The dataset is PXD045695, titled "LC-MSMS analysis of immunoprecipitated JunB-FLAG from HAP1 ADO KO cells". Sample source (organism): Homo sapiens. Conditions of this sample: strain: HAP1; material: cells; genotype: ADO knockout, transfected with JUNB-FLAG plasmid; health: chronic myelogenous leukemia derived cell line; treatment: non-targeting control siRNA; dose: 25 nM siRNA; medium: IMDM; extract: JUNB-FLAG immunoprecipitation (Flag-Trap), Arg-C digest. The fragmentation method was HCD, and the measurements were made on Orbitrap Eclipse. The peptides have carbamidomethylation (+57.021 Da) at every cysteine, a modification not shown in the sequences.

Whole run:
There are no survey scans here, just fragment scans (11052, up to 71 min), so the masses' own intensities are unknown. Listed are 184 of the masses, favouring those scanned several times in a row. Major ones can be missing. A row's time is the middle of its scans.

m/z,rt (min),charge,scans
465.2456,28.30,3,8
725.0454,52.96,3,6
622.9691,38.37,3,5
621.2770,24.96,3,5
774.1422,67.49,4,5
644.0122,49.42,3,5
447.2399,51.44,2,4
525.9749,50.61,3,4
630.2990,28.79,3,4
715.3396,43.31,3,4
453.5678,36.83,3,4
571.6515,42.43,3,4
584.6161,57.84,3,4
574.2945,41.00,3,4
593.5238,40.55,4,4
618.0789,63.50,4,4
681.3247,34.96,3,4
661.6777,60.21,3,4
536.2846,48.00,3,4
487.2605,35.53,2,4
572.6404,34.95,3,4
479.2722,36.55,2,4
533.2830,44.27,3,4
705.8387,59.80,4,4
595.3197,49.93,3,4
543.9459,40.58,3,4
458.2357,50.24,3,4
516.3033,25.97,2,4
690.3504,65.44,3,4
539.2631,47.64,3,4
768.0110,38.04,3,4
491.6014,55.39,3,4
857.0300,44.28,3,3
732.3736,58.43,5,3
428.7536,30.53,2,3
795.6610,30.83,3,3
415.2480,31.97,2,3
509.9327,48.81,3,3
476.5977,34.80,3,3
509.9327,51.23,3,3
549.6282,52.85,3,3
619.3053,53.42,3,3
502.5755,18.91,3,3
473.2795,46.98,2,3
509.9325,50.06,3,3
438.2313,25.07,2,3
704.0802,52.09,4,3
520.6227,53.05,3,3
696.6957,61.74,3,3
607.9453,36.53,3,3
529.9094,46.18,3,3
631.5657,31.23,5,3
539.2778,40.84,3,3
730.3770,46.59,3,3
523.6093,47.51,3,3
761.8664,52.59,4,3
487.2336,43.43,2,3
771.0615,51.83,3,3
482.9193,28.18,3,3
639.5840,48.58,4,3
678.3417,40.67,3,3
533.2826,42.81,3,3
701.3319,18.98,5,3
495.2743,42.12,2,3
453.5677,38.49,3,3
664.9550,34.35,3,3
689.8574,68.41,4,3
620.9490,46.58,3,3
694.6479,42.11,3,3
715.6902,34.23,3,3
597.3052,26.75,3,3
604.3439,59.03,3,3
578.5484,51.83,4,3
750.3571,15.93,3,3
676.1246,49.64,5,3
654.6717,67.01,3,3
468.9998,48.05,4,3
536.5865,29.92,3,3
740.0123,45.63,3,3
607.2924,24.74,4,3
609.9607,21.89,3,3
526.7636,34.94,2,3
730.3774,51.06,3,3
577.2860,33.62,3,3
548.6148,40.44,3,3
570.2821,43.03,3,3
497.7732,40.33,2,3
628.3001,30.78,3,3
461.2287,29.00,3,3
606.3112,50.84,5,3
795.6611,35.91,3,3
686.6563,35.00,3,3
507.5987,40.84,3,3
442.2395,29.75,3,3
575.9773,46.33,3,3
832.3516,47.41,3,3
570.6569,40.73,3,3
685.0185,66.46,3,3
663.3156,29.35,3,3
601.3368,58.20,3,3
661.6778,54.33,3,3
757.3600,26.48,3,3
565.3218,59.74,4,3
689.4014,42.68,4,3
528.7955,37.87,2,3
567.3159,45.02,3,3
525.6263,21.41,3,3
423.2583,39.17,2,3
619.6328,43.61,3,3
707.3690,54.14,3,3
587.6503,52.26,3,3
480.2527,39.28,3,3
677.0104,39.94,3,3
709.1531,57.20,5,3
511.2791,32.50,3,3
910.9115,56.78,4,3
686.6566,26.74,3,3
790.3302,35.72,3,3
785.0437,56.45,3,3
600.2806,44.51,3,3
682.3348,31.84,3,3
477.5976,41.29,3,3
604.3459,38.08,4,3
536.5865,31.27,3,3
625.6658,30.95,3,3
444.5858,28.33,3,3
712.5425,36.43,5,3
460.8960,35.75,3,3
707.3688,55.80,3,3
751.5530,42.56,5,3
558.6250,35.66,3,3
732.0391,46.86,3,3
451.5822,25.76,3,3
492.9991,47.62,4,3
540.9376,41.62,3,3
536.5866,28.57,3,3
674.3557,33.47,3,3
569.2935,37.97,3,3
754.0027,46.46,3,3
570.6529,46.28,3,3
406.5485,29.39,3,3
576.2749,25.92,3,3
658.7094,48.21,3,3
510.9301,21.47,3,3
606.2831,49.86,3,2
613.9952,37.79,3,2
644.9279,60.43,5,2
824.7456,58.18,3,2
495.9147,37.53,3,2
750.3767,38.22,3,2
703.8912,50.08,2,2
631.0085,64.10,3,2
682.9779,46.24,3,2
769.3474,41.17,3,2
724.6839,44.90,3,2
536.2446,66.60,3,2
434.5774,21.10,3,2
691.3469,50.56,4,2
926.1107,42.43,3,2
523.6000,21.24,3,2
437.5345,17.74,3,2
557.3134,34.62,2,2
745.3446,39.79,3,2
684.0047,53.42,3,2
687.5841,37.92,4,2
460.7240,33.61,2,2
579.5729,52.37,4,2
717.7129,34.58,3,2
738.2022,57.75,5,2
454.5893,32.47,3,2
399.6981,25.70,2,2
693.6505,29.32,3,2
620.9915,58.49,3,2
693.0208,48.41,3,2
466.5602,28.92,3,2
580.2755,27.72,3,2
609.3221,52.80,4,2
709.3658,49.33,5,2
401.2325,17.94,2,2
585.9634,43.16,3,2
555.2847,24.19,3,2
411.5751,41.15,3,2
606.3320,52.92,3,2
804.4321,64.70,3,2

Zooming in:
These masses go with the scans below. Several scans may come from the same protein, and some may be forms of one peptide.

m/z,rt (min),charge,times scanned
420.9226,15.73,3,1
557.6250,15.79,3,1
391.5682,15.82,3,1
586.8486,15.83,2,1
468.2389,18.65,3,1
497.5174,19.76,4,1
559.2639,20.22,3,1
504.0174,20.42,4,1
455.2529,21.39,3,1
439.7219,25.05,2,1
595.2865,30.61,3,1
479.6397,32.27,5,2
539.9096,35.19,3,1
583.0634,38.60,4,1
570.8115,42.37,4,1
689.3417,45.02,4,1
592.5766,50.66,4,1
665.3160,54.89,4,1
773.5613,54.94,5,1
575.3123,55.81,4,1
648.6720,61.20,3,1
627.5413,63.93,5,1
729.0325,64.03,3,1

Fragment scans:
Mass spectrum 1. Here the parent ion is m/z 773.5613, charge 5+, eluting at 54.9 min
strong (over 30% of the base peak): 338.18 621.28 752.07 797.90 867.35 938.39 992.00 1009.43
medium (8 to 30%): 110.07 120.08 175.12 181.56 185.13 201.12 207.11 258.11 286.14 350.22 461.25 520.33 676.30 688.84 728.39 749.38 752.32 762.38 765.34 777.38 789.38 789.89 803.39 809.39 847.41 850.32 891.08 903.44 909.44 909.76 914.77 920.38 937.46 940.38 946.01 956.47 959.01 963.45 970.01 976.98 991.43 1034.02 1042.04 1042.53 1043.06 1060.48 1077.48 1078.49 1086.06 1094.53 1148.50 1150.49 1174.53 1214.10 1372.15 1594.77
Identified fragments: y1 +R (175.12); y4 +TNA (461.25); y5 +C (621.28); y6 +M (752.32); y7 +D (867.35); y8 +A (938.39); y9 +A (1009.43); b3 +VLH (350.22); b5 +AV (520.33); b11(2+) (688.84); b12(2+) +F (762.38); b13(2+) +A (797.90); b15(2+) +PN (903.44); b16(2+) +F (976.98); b20(3+) (809.39); b22(3+) +MN (891.08); b23(3+) +A (914.77); y7-NH3 (850.32); y8-H2O (920.38); b13-NH3(2+) (789.38); int. AI (185.13); int. AAD (258.11); imm. H (110.07); imm. F (120.08); b13-NH3(2+) M+1 (789.89)
Peptide candidates:
* VLHAVKYYCQNFAPNFKESEMNAIAADMCTNAR (prob. 99%)
Source protein: Nucleus accumbens-associated protein 1 (NACC1, Q96RE7)

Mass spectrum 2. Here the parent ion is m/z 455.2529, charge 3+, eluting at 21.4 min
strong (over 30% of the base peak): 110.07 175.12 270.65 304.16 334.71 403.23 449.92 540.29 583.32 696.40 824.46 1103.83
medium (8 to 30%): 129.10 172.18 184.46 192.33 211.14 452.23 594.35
Identified fragments: y1 +R (175.12); y2 +E (304.16); y3 +V (403.23); y4 +H (540.29); y4(2+) (270.65); b5 (583.32); b6 +L (696.40); b7 +Q (824.46); b4-H2O (452.23); imm. H (110.07)
Peptide candidates:
* PSRELLQHVER (prob. 99%)
Source protein: Cytosolic iron-sulfur assembly component 3 (CIAO3, Q9H6Q4)

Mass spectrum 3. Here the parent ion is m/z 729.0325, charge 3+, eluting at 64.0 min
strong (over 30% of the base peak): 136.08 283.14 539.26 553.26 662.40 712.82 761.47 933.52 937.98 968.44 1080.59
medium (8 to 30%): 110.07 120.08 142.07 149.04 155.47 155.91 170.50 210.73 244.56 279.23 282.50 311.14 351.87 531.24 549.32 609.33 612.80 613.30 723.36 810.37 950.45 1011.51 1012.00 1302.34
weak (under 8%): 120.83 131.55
Identified fragments: y4 (549.32); y5 +L (662.40); y6 +V (761.47); y8 +GD (933.52); y9 +F (1080.59); y10(2+) +H (609.33); y16(2+) (937.98); y17(2+) +F (1011.51); b2 +YF (311.14); b8 (968.44); b9(2+) +H (553.26); b12(2+) +FGD (712.82); b8-H2O (950.45); a2 (283.14); prec-NH3(3+) (723.36); imm. H (110.07); imm. F (120.08); imm. Y (136.08)
Peptide candidates:
* YFIDRDGTHFGDVLNFLR (prob. 99%)
Source protein: BTB/POZ domain-containing protein KCTD7 (KCTD7, Q96MP8)

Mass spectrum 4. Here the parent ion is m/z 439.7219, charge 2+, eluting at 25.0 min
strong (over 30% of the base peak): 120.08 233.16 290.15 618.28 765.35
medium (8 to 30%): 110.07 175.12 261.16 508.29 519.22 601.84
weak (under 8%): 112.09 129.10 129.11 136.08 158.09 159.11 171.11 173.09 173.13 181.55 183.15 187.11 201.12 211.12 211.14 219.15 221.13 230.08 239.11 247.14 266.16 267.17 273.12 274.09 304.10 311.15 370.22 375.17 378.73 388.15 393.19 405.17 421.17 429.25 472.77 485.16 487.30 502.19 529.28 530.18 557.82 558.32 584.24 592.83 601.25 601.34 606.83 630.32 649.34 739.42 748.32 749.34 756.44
Identified fragments: y1 +R (175.12); y2 +D (290.15); y3 +D (405.17); y4 +N (519.22); y5 +V (618.28); y6 +F (765.35); b2 +IF (261.16); y1-NH3 (158.09); y2-NH3 (273.12); y3-NH3 (388.15); y4-NH3 (502.19); y5-NH3 (601.25); y6-NH3 (748.32); a2 (233.16); int. FV-CO (219.15); int. ND (230.08); int. FV (247.14); imm. R-NH3 (112.09); imm. F (120.08); imm. R (129.11)
Peptide candidates:
* IFVNDDR (prob. 99%)
Source protein: Interleukin enhancer-binding factor 3 (ILF3, Q12906)

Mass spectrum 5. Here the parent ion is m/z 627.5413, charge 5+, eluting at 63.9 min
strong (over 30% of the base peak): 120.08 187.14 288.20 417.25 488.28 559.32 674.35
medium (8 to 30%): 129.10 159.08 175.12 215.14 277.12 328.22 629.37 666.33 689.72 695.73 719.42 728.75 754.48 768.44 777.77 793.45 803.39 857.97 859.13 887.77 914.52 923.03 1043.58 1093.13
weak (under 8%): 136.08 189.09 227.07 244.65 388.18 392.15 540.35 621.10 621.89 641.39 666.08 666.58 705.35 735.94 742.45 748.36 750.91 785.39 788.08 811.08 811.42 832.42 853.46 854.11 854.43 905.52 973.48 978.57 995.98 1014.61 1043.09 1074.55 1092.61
Identified fragments: y1 +R (175.12); y2 +I (288.20); y3 +E (417.25); y4 +A (488.28); y4(2+) (244.65); y5 +A (559.32); y6 +D (674.35); y7 +E (803.39); y14(2+) (832.42); b2 +TL (215.14); b3 +L (328.22); b6 +AKN (641.39); b7 +L (754.48); b9 +PY (1014.61); b13(2+) (735.94); b14(2+) +D (793.45); b15(2+) +E (857.97); b16(2+) +L (914.52); b17(2+) +K (978.57); b18(2+) +E (1043.09); b18(3+) (695.73); b19(2+) +V (1092.61); b19(3+) (728.75); b20(3+) +F (777.77); b22(3+) +ED (859.13); y7-H2O (785.39); b16-H2O(2+) (905.52); a2 (187.14); int. FE (277.12); int. FED (392.15); imm. F (120.08); imm. Y (136.08); b18(2+) M+1 (1043.58)
Peptide candidates:
* TLLAKNLPYKVTQDELKEVFEDAAEIR (prob. 99%)
Source protein: Nucleolin (NCL, P19338)

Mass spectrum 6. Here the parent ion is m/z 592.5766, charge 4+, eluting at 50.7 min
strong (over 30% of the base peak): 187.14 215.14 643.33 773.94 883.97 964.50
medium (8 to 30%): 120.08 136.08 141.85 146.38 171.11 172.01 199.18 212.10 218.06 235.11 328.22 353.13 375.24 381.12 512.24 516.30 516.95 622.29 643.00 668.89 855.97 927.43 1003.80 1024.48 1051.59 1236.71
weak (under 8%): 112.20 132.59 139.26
Identified fragments: y3 +VTR (375.24); y9 (1051.59); y11 +GK (1236.71); y14(2+) +PNV (773.94); y14(3+) (516.30); y16(2+) +GY (883.97); y17(3+) +C (643.00); b2 +TL (215.14); b3 +L (328.22); a2 (187.14); int. PN (212.10); int. CG (218.06); int. SF (235.11); int. CGY (381.12); imm. F (120.08); imm. Y (136.08); y17(3+) M+1 (643.33)
Peptide candidates:
* TLLLCGYPNVGKSSFINKVTR (prob. 90%)
Source protein: GTP-binding protein 4 (GTPBP4, Q9BZE4)

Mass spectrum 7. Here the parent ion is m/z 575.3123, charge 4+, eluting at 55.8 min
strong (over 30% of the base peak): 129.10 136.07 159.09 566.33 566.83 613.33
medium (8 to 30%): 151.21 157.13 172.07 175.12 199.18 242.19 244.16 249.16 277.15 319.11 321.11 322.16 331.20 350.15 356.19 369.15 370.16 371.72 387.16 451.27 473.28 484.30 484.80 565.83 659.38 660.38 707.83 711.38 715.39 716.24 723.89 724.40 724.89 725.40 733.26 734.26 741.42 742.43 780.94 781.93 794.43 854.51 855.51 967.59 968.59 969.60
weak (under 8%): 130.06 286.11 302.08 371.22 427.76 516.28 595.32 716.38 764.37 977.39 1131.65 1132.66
Identified fragments: y1 +R (175.12); y3 +YL (451.27); y5 +PY (711.38); y5(2+) (356.19); b13(2+) (794.43); y11-H2O(2+) (724.89); a2 (157.13); imm. Y (136.07); imm. W (159.09); y11-H2O(2+) M+1 (725.40)
Peptide candidates:
* AIKQLDYEWKVVNPYYLR (prob. 60%)
Source protein: 5'-AMP-activated protein kinase catalytic subunit alpha-1 (PRKAA1, Q13131), if the peptide is right

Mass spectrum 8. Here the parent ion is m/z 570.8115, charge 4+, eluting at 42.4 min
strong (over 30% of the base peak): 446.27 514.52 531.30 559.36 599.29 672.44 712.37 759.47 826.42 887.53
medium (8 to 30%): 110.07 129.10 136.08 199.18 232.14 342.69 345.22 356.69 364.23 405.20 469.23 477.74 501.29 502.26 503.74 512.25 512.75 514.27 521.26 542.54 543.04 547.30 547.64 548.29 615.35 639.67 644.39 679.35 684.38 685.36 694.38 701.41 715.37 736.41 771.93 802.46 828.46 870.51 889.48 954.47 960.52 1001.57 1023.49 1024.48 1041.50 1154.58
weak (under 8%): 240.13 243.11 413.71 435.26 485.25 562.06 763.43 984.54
Identified fragments: y4 (531.30); y5 +L (644.39); y6 +G (701.41); y7 +T (802.46); y8 +S (889.48); y9 +A (960.52); y13(2+) (694.38); y17(3+) (639.67); y18(3+) +H (685.36); y19(4+) +L (542.54); b3 +LLH (364.23); y4-NH3 (514.27); y6-NH3 (684.38); y6-NH3(2+) (342.69); a2 (199.18); imm. H (110.07); imm. Y (136.08)
Peptide candidates:
* LLHTQYHAVEKASTGLGIRW (prob. 90%)
Source protein: Cytosolic iron-sulfur assembly component 3 (CIAO3, Q9H6Q4)
Looks chimeric with: AREAGNINQSLLTLGR, charge 3, m/z 571.65; its peaks: y2 (232.14); y3 (345.22); y4 (446.27); b5 (485.25); y5 (559.36); b6 (599.29); y6 (672.44); b7 (712.37); y7 (759.47); b8 (826.42); y8 (887.53); b9 (954.47); y9 (1001.57); b10 (1041.50)

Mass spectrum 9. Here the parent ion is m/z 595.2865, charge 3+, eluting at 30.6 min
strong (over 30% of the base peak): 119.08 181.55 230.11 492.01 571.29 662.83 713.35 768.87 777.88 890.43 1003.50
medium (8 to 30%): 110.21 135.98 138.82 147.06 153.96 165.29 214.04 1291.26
Identified fragments: y8 (890.43); y9 +L (1003.50); y12(2+) +PSH (662.83); y13(2+) +T (713.35); y14(2+) +E (777.88); b2 +TQ (230.11); y14-H2O(2+) (768.87)
Peptide candidates:
* TQETPSHLEELEGSAR (prob. 90%)
Source protein: Tandem C2 domains nuclear protein (TC2N, Q8N9U0)

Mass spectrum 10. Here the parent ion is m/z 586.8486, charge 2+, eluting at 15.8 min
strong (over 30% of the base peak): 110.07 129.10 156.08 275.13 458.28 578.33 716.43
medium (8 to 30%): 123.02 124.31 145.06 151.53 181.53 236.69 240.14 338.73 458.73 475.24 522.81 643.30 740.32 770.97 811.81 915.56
Identified fragments: y3 +HYR (475.24); y5 +KI (716.43); y7 +KA (915.56); y7(2+) (458.28); y8(2+) +E (522.81); b2-H2O (240.14); imm. H (110.07)
Peptide candidates:
* KEKAKIHYR (prob. 99%)
Source protein: Large ribosomal subunit protein uL13 (RPL13A, P40429)

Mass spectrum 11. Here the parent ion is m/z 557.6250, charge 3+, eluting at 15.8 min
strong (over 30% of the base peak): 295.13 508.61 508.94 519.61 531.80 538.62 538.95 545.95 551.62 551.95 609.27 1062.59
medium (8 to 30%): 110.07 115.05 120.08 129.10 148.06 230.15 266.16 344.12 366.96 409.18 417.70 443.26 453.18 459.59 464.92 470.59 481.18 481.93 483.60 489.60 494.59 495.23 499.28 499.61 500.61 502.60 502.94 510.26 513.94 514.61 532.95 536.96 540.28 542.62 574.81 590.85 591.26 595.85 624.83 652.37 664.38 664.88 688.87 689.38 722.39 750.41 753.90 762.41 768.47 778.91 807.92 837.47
Identified fragments: y1 +E (148.06); y2 +F (295.13); y5 +KTK (652.37); y7 +GK (837.47); y9 +PQ (1062.59); y9(2+) (531.80); y10(2+) +K (595.85); y11(2+) +H (664.38); y13(2+) +GD (750.41); y13(3+) (500.61); y14(2+) +G (778.91); y14(3+) (519.61); y15(3+) +G (538.62); b2 +GG (115.05); b5 +GGD (344.12); b6 +H (481.18); b7 +K (609.27); b9(2+) +PQ (417.70); b11(2+) +GK (510.26); b13(2+) +KT (624.83); b14(2+) +K (688.87); b15(2+) +F (762.41); b7-H2O (591.26); b9-NH3(2+) (409.18); b15-NH3(2+) (753.90); a6 (453.18); prec-H2O(3+) (551.62); prec-NH3(3+) (551.95); int. KT (230.15); int. HK (266.16); imm. H (110.07); imm. F (120.08); y15(3+) M+1 (538.95); b14(2+) M+1 (689.38)
Peptide candidates:
* GGGGDHKPQGKKTKFE (prob. 99%)
Source protein: Nucleolin (NCL, P19338)

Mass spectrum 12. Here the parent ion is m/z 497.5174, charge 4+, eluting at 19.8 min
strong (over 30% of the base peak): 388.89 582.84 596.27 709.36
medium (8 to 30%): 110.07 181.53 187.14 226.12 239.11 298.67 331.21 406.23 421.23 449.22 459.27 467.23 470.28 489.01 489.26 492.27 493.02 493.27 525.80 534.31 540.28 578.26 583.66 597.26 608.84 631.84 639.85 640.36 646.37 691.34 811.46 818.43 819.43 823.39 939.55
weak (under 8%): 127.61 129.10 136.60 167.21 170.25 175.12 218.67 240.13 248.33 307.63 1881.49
Identified fragments: y1 +R (175.12); y3 +GV (331.21); y4 +Q (459.27); y5(2+) +H (298.67); y7 +SK (811.46); y7(2+) (406.23); y8 +K (939.55); y8(2+) (470.28); y9(2+) +Q (534.31); y10(2+) +P (582.84); y10(3+) (388.89); y11(2+) +N (639.85); y14(2+) +DEL (818.43); y15(3+) +L (583.66); b2 +HT (239.11); b4 +LD (467.23); b5 +E (596.27); b6 +L (709.36); b7 +N (823.39); y9-NH3(2+) (525.80); b4-H2O (449.22); b5-H2O (578.26); b6-H2O (691.34); prec-H2O(4+) (493.02); prec-NH3(4+) (493.27); int. PQ (226.12); imm. H (110.07)
Peptide candidates:
* HTLDELNPQKSKHQGVR (prob. 99%)
Source protein: 5'-AMP-activated protein kinase catalytic subunit alpha-1 (PRKAA1, Q13131)

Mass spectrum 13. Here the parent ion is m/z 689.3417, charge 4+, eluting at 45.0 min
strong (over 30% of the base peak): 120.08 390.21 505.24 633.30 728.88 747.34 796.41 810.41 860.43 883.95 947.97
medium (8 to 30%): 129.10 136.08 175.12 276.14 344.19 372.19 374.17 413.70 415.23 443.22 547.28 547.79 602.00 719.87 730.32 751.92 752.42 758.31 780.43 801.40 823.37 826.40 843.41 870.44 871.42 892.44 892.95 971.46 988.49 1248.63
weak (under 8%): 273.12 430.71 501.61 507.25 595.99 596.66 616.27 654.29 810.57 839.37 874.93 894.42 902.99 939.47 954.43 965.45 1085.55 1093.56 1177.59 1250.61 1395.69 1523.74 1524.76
Identified fragments: y1 +R (175.12); y4 +GGT (390.21); y5 +D (505.24); y6 +Q (633.30); y7 +N (747.34); y7(2+) (374.17); y8 +I (860.43); y8(2+) (430.71); y9 +Q (988.49); b4 (273.12); b5 +V (372.19); b6 +A (443.22); b15(2+) (728.88); b16(2+) +Y (810.41); b17(2+) +F (883.95); b18(2+) +Q (947.97); y6-NH3 (616.27); y7-NH3 (730.32); y8-NH3 (843.41); y9-NH3 (971.46); b15-H2O(2+) (719.87); b16-H2O(2+) (801.40); b17-H2O(2+) (874.93); b18-NH3(2+) (939.47); a5 (344.19); a6 (415.23); int. FQ (276.14); imm. F (120.08); imm. Y (136.08)
Peptide candidates:
* AGSGVAKIRIEDDGSYFQINQDGGTR (prob. 90%)
Source protein: Cytosolic iron-sulfur assembly component 3 (CIAO3, Q9H6Q4)

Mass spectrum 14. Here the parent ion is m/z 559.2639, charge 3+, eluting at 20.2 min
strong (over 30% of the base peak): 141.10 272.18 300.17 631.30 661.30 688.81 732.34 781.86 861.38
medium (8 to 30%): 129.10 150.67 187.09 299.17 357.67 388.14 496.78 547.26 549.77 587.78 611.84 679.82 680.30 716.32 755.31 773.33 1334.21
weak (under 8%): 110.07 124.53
Identified fragments: y6 (547.26); y8 +GG (661.30); y9 +A (732.34); y10 +E (861.38); y13(2+) +GQK (587.78); y14(2+) +S (631.30); y15(2+) +D (688.81); y16(2+) +W (781.86); b2 +LW (300.17); y9-H2O(2+) (357.67); y15-NH3(2+) (680.30); y16-NH3(2+) (773.33); a2 (272.18); int. DSGQ (388.14)
Peptide candidates:
* LWDSGQKEAGGGGNGSR (prob. 99%)
Source protein: Nucleus accumbens-associated protein 1 (NACC1, Q96RE7)

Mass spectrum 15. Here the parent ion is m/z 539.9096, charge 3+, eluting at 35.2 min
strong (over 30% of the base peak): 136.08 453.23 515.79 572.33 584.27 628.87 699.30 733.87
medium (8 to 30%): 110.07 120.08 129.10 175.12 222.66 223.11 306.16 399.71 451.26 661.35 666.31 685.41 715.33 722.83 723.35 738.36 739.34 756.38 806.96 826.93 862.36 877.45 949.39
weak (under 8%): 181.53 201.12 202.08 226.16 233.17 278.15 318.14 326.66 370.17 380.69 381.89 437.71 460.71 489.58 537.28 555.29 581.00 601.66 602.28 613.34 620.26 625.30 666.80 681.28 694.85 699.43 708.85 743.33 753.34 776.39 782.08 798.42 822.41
Identified fragments: y1 +R (175.12); y2 +M (306.16); y3 +F (453.23); y4 +M (584.27); y5 +D (699.30); y6 +Y (862.36); y7 +S (949.39); b5 (555.29); b5(2+) (278.15); b7 +NS (756.38); y5-H2O (681.28); y12-H2O(2+) (743.33); b5-H2O (537.28); b6-NH3(2+) (326.66); b7-H2O (738.36); b7-NH3 (739.34); b7-NH3(2+) (370.17); int. SN (202.08); int. PK (226.16); imm. F (120.08); imm. Y (136.08)
Peptide candidates:
* NPKQSNSYDMFMR (prob. 99%)
Source protein: Aspartate--tRNA ligase, cytoplasmic (DARS1, P14868)

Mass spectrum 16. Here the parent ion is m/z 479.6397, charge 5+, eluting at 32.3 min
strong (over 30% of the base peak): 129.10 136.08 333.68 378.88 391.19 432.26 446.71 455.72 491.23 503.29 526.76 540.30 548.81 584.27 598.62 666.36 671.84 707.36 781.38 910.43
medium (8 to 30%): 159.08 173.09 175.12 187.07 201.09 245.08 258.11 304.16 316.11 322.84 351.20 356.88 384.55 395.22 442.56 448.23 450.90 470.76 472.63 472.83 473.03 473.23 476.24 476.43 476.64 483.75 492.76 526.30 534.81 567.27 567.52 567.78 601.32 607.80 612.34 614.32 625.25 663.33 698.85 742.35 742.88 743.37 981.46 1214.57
Identified fragments: y1 +R (175.12); y2 +E (304.16); y3 +K (432.26); y4 +A (503.29); y5 +Y (666.36); y5(2+) (333.68); y6 +D (781.38); y6(2+) (391.19); y7 +E (910.43); y7(2+) (455.72); y8 +A (981.46); y8(2+) (491.23); y9(2+) +A (526.76); y10(2+) +D (584.27); y15(3+) (598.62); b4 (473.23); b9(2+) (548.81); b10(2+) +M (614.32); b11(2+) +D (671.84); b11(3+) (448.23); b12(2+) +A (707.36); b13(2+) +A (742.88); y7-H2O(2+) (446.71); b8-NH3(2+) (483.75); b9-NH3(2+) (540.30); b11-NH3(2+) (663.33); b12-NH3(2+) (698.85); prec-NH3(5+) (476.24); int. DA-CO (159.08); int. AE-CO (173.09); int. DA (187.07); int. AE (201.09); int. ED (245.08); int. QE (258.11); int. AED (316.11); int. PREIMD (742.35); imm. Y (136.08); prec-NH3(5+) M+1 (476.43); prec-NH3(5+) M+2 (476.64)
Peptide candidates:
* KSQEKPREIMDAAEDYAKER (prob. 99%)
Source protein: Aspartate--tRNA ligase, cytoplasmic (DARS1, P14868)

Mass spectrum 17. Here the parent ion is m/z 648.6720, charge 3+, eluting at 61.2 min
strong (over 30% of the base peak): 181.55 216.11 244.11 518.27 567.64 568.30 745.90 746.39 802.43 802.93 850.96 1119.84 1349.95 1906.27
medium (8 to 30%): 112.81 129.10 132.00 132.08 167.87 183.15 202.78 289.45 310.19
Identified fragments: y5 (518.27); y13(2+) (745.90); y14(2+) +L (802.43); y15(2+) +P (850.96); y15(3+) (567.64); b2 +GW (244.11); a2 (216.11); y14(2+) M+1 (802.93)
Peptide candidates:
* GWPLELLCEKSIGTANR (prob. 90%)
Source protein: Interleukin enhancer-binding factor 3 (ILF3, Q12906)

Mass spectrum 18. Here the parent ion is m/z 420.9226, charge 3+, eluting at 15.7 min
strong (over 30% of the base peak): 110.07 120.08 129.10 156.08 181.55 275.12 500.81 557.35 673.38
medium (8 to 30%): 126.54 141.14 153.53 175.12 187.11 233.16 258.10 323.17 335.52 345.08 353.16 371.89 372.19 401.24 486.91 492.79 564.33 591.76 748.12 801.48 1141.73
Identified fragments: y1 +R (175.12); y9(2+) (557.35); b6 (801.48); b6(2+) (401.24); imm. F (120.08)
Peptide candidates:
* FRVERIATLR (prob. 35%)
Source protein: Leucine-rich repeat serine/threonine-protein kinase 1 (LRRK1, Q38SD2), if the peptide is right

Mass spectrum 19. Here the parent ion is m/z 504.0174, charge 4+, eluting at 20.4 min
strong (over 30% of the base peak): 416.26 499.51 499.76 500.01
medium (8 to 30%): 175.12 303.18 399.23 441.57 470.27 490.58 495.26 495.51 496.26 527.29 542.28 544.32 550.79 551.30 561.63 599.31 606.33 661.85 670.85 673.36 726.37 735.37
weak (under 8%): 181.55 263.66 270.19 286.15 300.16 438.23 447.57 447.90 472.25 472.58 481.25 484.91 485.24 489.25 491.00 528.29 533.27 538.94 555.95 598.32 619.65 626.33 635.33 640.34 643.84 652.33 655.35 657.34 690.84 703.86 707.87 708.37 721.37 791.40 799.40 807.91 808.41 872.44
Identified fragments: y1 +R (175.12); y2 +Q (303.18); y3 +L (416.26); y4 +Q (544.32); y5 +E (673.36); y10(2+) (643.84); y11(2+) +Q (707.87); y11(3+) (472.25); y13(2+) +AE (807.91); y13(3+) (538.94); y15(3+) +LE (619.65); b2 +RL (270.19); b3 +E (399.23); b4 +A (470.27); b5 +E (599.31); b5(2+) (300.16); b9(2+) (542.28); b10(2+) +K (606.33); b11(2+) +E (670.85); b11(3+) (447.57); b12(2+) +E (735.37); b12(3+) (490.58); b13(2+) +Q (799.40); b13(3+) (533.27); y2-NH3 (286.15); y4-NH3 (527.29); y5-H2O (655.35); y10-NH3(2+) (635.33); b11-H2O(2+) (661.85); b12-H2O(2+) (726.37); prec-H2O(4+) (499.51); prec-NH3(4+) (499.76); int. EQAR (485.24); b11(3+) M+1 (447.90); y11(3+) M+1 (472.58); prec-NH3(4+) M+1 (500.01); y11(2+) M+1 (708.37)
Peptide candidates:
* RLEAEQAREKEEQLQR (prob. 99%)
Source protein: Ensconsin (MAP7, Q14244)

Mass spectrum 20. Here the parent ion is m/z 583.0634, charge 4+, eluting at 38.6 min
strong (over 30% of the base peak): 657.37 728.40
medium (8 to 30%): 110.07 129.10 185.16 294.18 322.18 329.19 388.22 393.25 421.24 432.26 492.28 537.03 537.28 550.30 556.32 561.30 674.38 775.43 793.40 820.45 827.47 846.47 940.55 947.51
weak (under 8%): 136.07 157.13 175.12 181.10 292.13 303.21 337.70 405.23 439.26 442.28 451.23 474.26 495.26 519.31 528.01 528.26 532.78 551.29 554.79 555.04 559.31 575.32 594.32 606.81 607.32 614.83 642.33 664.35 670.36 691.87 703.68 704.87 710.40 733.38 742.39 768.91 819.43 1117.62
Identified fragments: y1 +R (175.12); y2 +K (303.21); y3 +E (432.26); y4 +E (561.30); y5 +L (674.38); y5(2+) (337.70); y6 +T (775.43); y6(2+) (388.22); y7 +A (846.47); y8 +T (947.51); y8(2+) (474.26); y10 +AV (1117.62); y10(2+) (559.31); y12(2+) +YQ (704.87); y18(4+) (537.03); y19(4+) +A (554.79); b3 +LAH (322.18); b4 +E (451.23); b5 +V (550.30); b6 +G (607.32); b7 +W (793.40); b10(2+) +KYQ (606.81); b11(2+) +A (642.33); b12(2+) +V (691.87); b13(2+) +T (742.39); b13(3+) (495.26); y11-NH3(2+) (614.83); b13-H2O(2+) (733.38); b14-H2O(2+) (768.91); b15-H2O(2+) (819.43); a2 (157.13); int. YQ (292.13); imm. H (110.07); imm. Y (136.07); y18(4+) M+1 (537.28); y19(4+) M+1 (555.04)
Peptide candidates:
* LAHEVGWKYQAVTATLEEKR (prob. 99%)
Source protein: Large ribosomal subunit protein uL13 (RPL13A, P40429)

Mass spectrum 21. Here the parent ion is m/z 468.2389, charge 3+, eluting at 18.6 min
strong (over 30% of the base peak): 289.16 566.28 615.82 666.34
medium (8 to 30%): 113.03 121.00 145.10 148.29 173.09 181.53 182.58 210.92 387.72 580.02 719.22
Identified fragments: y2 +NR (289.16); y6(2+) (387.72); y9(2+) +NQD (566.28); y10(2+) +V (615.82); y11(2+) +T (666.34); b2 +AT (173.09); a2 (145.10)
Peptide candidates:
* ATVNQDTRLDNR (prob. 90%)
Source protein: Aspartate--tRNA ligase, cytoplasmic (DARS1, P14868)

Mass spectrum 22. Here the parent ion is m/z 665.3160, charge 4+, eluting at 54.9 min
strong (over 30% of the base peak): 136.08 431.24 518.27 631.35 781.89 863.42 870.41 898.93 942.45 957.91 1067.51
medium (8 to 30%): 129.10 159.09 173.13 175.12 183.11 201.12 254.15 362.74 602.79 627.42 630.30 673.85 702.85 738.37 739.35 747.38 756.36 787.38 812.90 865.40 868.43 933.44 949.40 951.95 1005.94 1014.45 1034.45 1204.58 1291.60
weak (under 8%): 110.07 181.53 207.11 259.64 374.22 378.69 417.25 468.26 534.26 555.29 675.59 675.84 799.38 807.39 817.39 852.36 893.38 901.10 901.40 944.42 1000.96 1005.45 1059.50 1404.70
Compared with scan 15, the neutral mass is about 1040.53 Da heavier. Shared peaks include scan 15's b5, b7 and y1.
Identified fragments: y1 +R (175.12); y3 +AQ (374.22); y4 +G (431.24); y5 +S (518.27); y5(2+) (259.64); y6 +L (631.35); y12(2+) (673.85); y13(2+) +F (747.38); y14(2+) +M (812.90); y15(2+) +D (870.41); y16(2+) +Y (951.95); b5 (555.29); b7 +NS (756.36); b7(2+) (378.69); b9 +YD (1034.45); b15(2+) (893.38); b16(2+) +E (957.91); b17(2+) +I (1014.45); y13-H2O(2+) (738.37); b16-NH3(2+) (949.40); b17-H2O(2+) (1005.45); b17-NH3(2+) (1005.94); int. LS-CO (173.13); int. LS-H2O (183.11); int. LS (201.12); imm. Y (136.08)
Peptide candidates:
* NPKQSNSYDMFMRGEEILSGAQR (prob. 99%)
Source protein: Aspartate--tRNA ligase, cytoplasmic (DARS1, P14868)

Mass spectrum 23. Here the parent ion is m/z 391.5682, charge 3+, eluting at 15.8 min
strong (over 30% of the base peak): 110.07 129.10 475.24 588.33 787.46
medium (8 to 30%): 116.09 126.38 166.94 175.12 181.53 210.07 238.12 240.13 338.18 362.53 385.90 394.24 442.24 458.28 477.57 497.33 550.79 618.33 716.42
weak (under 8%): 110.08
The same neutral mass as scan 10, in a different charge state and at about the same time. Shared peaks include that scan's y3, y5 and y7(2+).
Identified fragments: y1 +R (175.12); y2 +Y (338.18); y3 +H (475.24); y3(2+) (238.12); y4 +I (588.33); y5 +K (716.42); y6 +A (787.46); y6(2+) (394.24); y7(2+) +K (458.28); b2-H2O (240.13); prec-NH3(3+) (385.90); imm. H (110.07)
Peptide candidates:
* KEKAKIHYR (prob. 99%)
Source protein: Large ribosomal subunit protein uL13 (RPL13A, P40429)

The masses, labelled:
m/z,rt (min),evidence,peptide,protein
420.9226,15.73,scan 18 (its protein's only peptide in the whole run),FRVERIATLR (only a guess),"LRRK1, if the peptide is right (rests on one peptide)"
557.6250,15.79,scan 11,GGGGDHKPQGKKTKFE,NCL
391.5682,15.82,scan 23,KEKAKIHYR,RPL13A
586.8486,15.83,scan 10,KEKAKIHYR,RPL13A
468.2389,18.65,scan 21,ATVNQDTRLDNR,DARS1
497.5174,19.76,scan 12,HTLDELNPQKSKHQGVR,PRKAA1
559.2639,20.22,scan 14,LWDSGQKEAGGGGNGSR,NACC1
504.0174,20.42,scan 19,RLEAEQAREKEEQLQR,MAP7
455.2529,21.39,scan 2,PSRELLQHVER,CIAO3
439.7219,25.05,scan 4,IFVNDDR,ILF3
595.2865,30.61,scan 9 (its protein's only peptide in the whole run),TQETPSHLEELEGSAR,TC2N (rests on one peptide)
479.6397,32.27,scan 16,KSQEKPREIMDAAEDYAKER,DARS1
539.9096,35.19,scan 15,NPKQSNSYDMFMR,DARS1
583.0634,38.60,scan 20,LAHEVGWKYQAVTATLEEKR,RPL13A
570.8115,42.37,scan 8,LLHTQYHAVEKASTGLGIRW,CIAO3
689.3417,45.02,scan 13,AGSGVAKIRIEDDGSYFQINQDGGTR,CIAO3
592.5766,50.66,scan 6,TLLLCGYPNVGKSSFINKVTR,GTPBP4
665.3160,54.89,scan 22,NPKQSNSYDMFMRGEEILSGAQR,DARS1
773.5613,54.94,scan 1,VLHAVKYYCQNFAPNFKESEMNAIAADMCTNAR,NACC1
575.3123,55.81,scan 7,AIKQLDYEWKVVNPYYLR (uncertain),"PRKAA1, if the peptide is right"
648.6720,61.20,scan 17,GWPLELLCEKSIGTANR,ILF3
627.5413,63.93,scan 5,TLLAKNLPYKVTQDELKEVFEDAAEIR,NCL
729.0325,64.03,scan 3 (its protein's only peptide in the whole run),YFIDRDGTHFGDVLNFLR,KCTD7 (rests on one peptide)

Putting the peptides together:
- Scans 1 and 14: 2 peptides of Nucleus accumbens-associated protein 1 (NACC1, Q96RE7). These scans cover residues 185-201 and 436-468 of its 527 residues.
- Scans 2, 8 and 13: 3 peptides of Cytosolic iron-sulfur assembly component 3 (CIAO3, Q9H6Q4). These scans cover residues 34-59, 412-422 and 457-476 of its 476 residues.
- Scans 4 and 17: 2 peptides of Interleukin enhancer-binding factor 3 (ILF3, Q12906). These scans cover residues 6-12 and 248-264 of its 894 residues.
- Scans 5 and 11: 2 peptides of Nucleolin (NCL, P19338). These scans cover residues 394-420 and 695-710 of its 710 residues.
- Scans 10, 20 and 23: 2 peptides of Large ribosomal subunit protein uL13 (RPL13A, P40429). These scans cover residues 141-169 of its 203 residues.
- Scans 15, 16, 21 and 22: 4 peptides of Aspartate--tRNA ligase, cytoplasmic (DARS1, P14868). These scans cover residues 9-28, 172-183 and 409-431 of its 501 residues.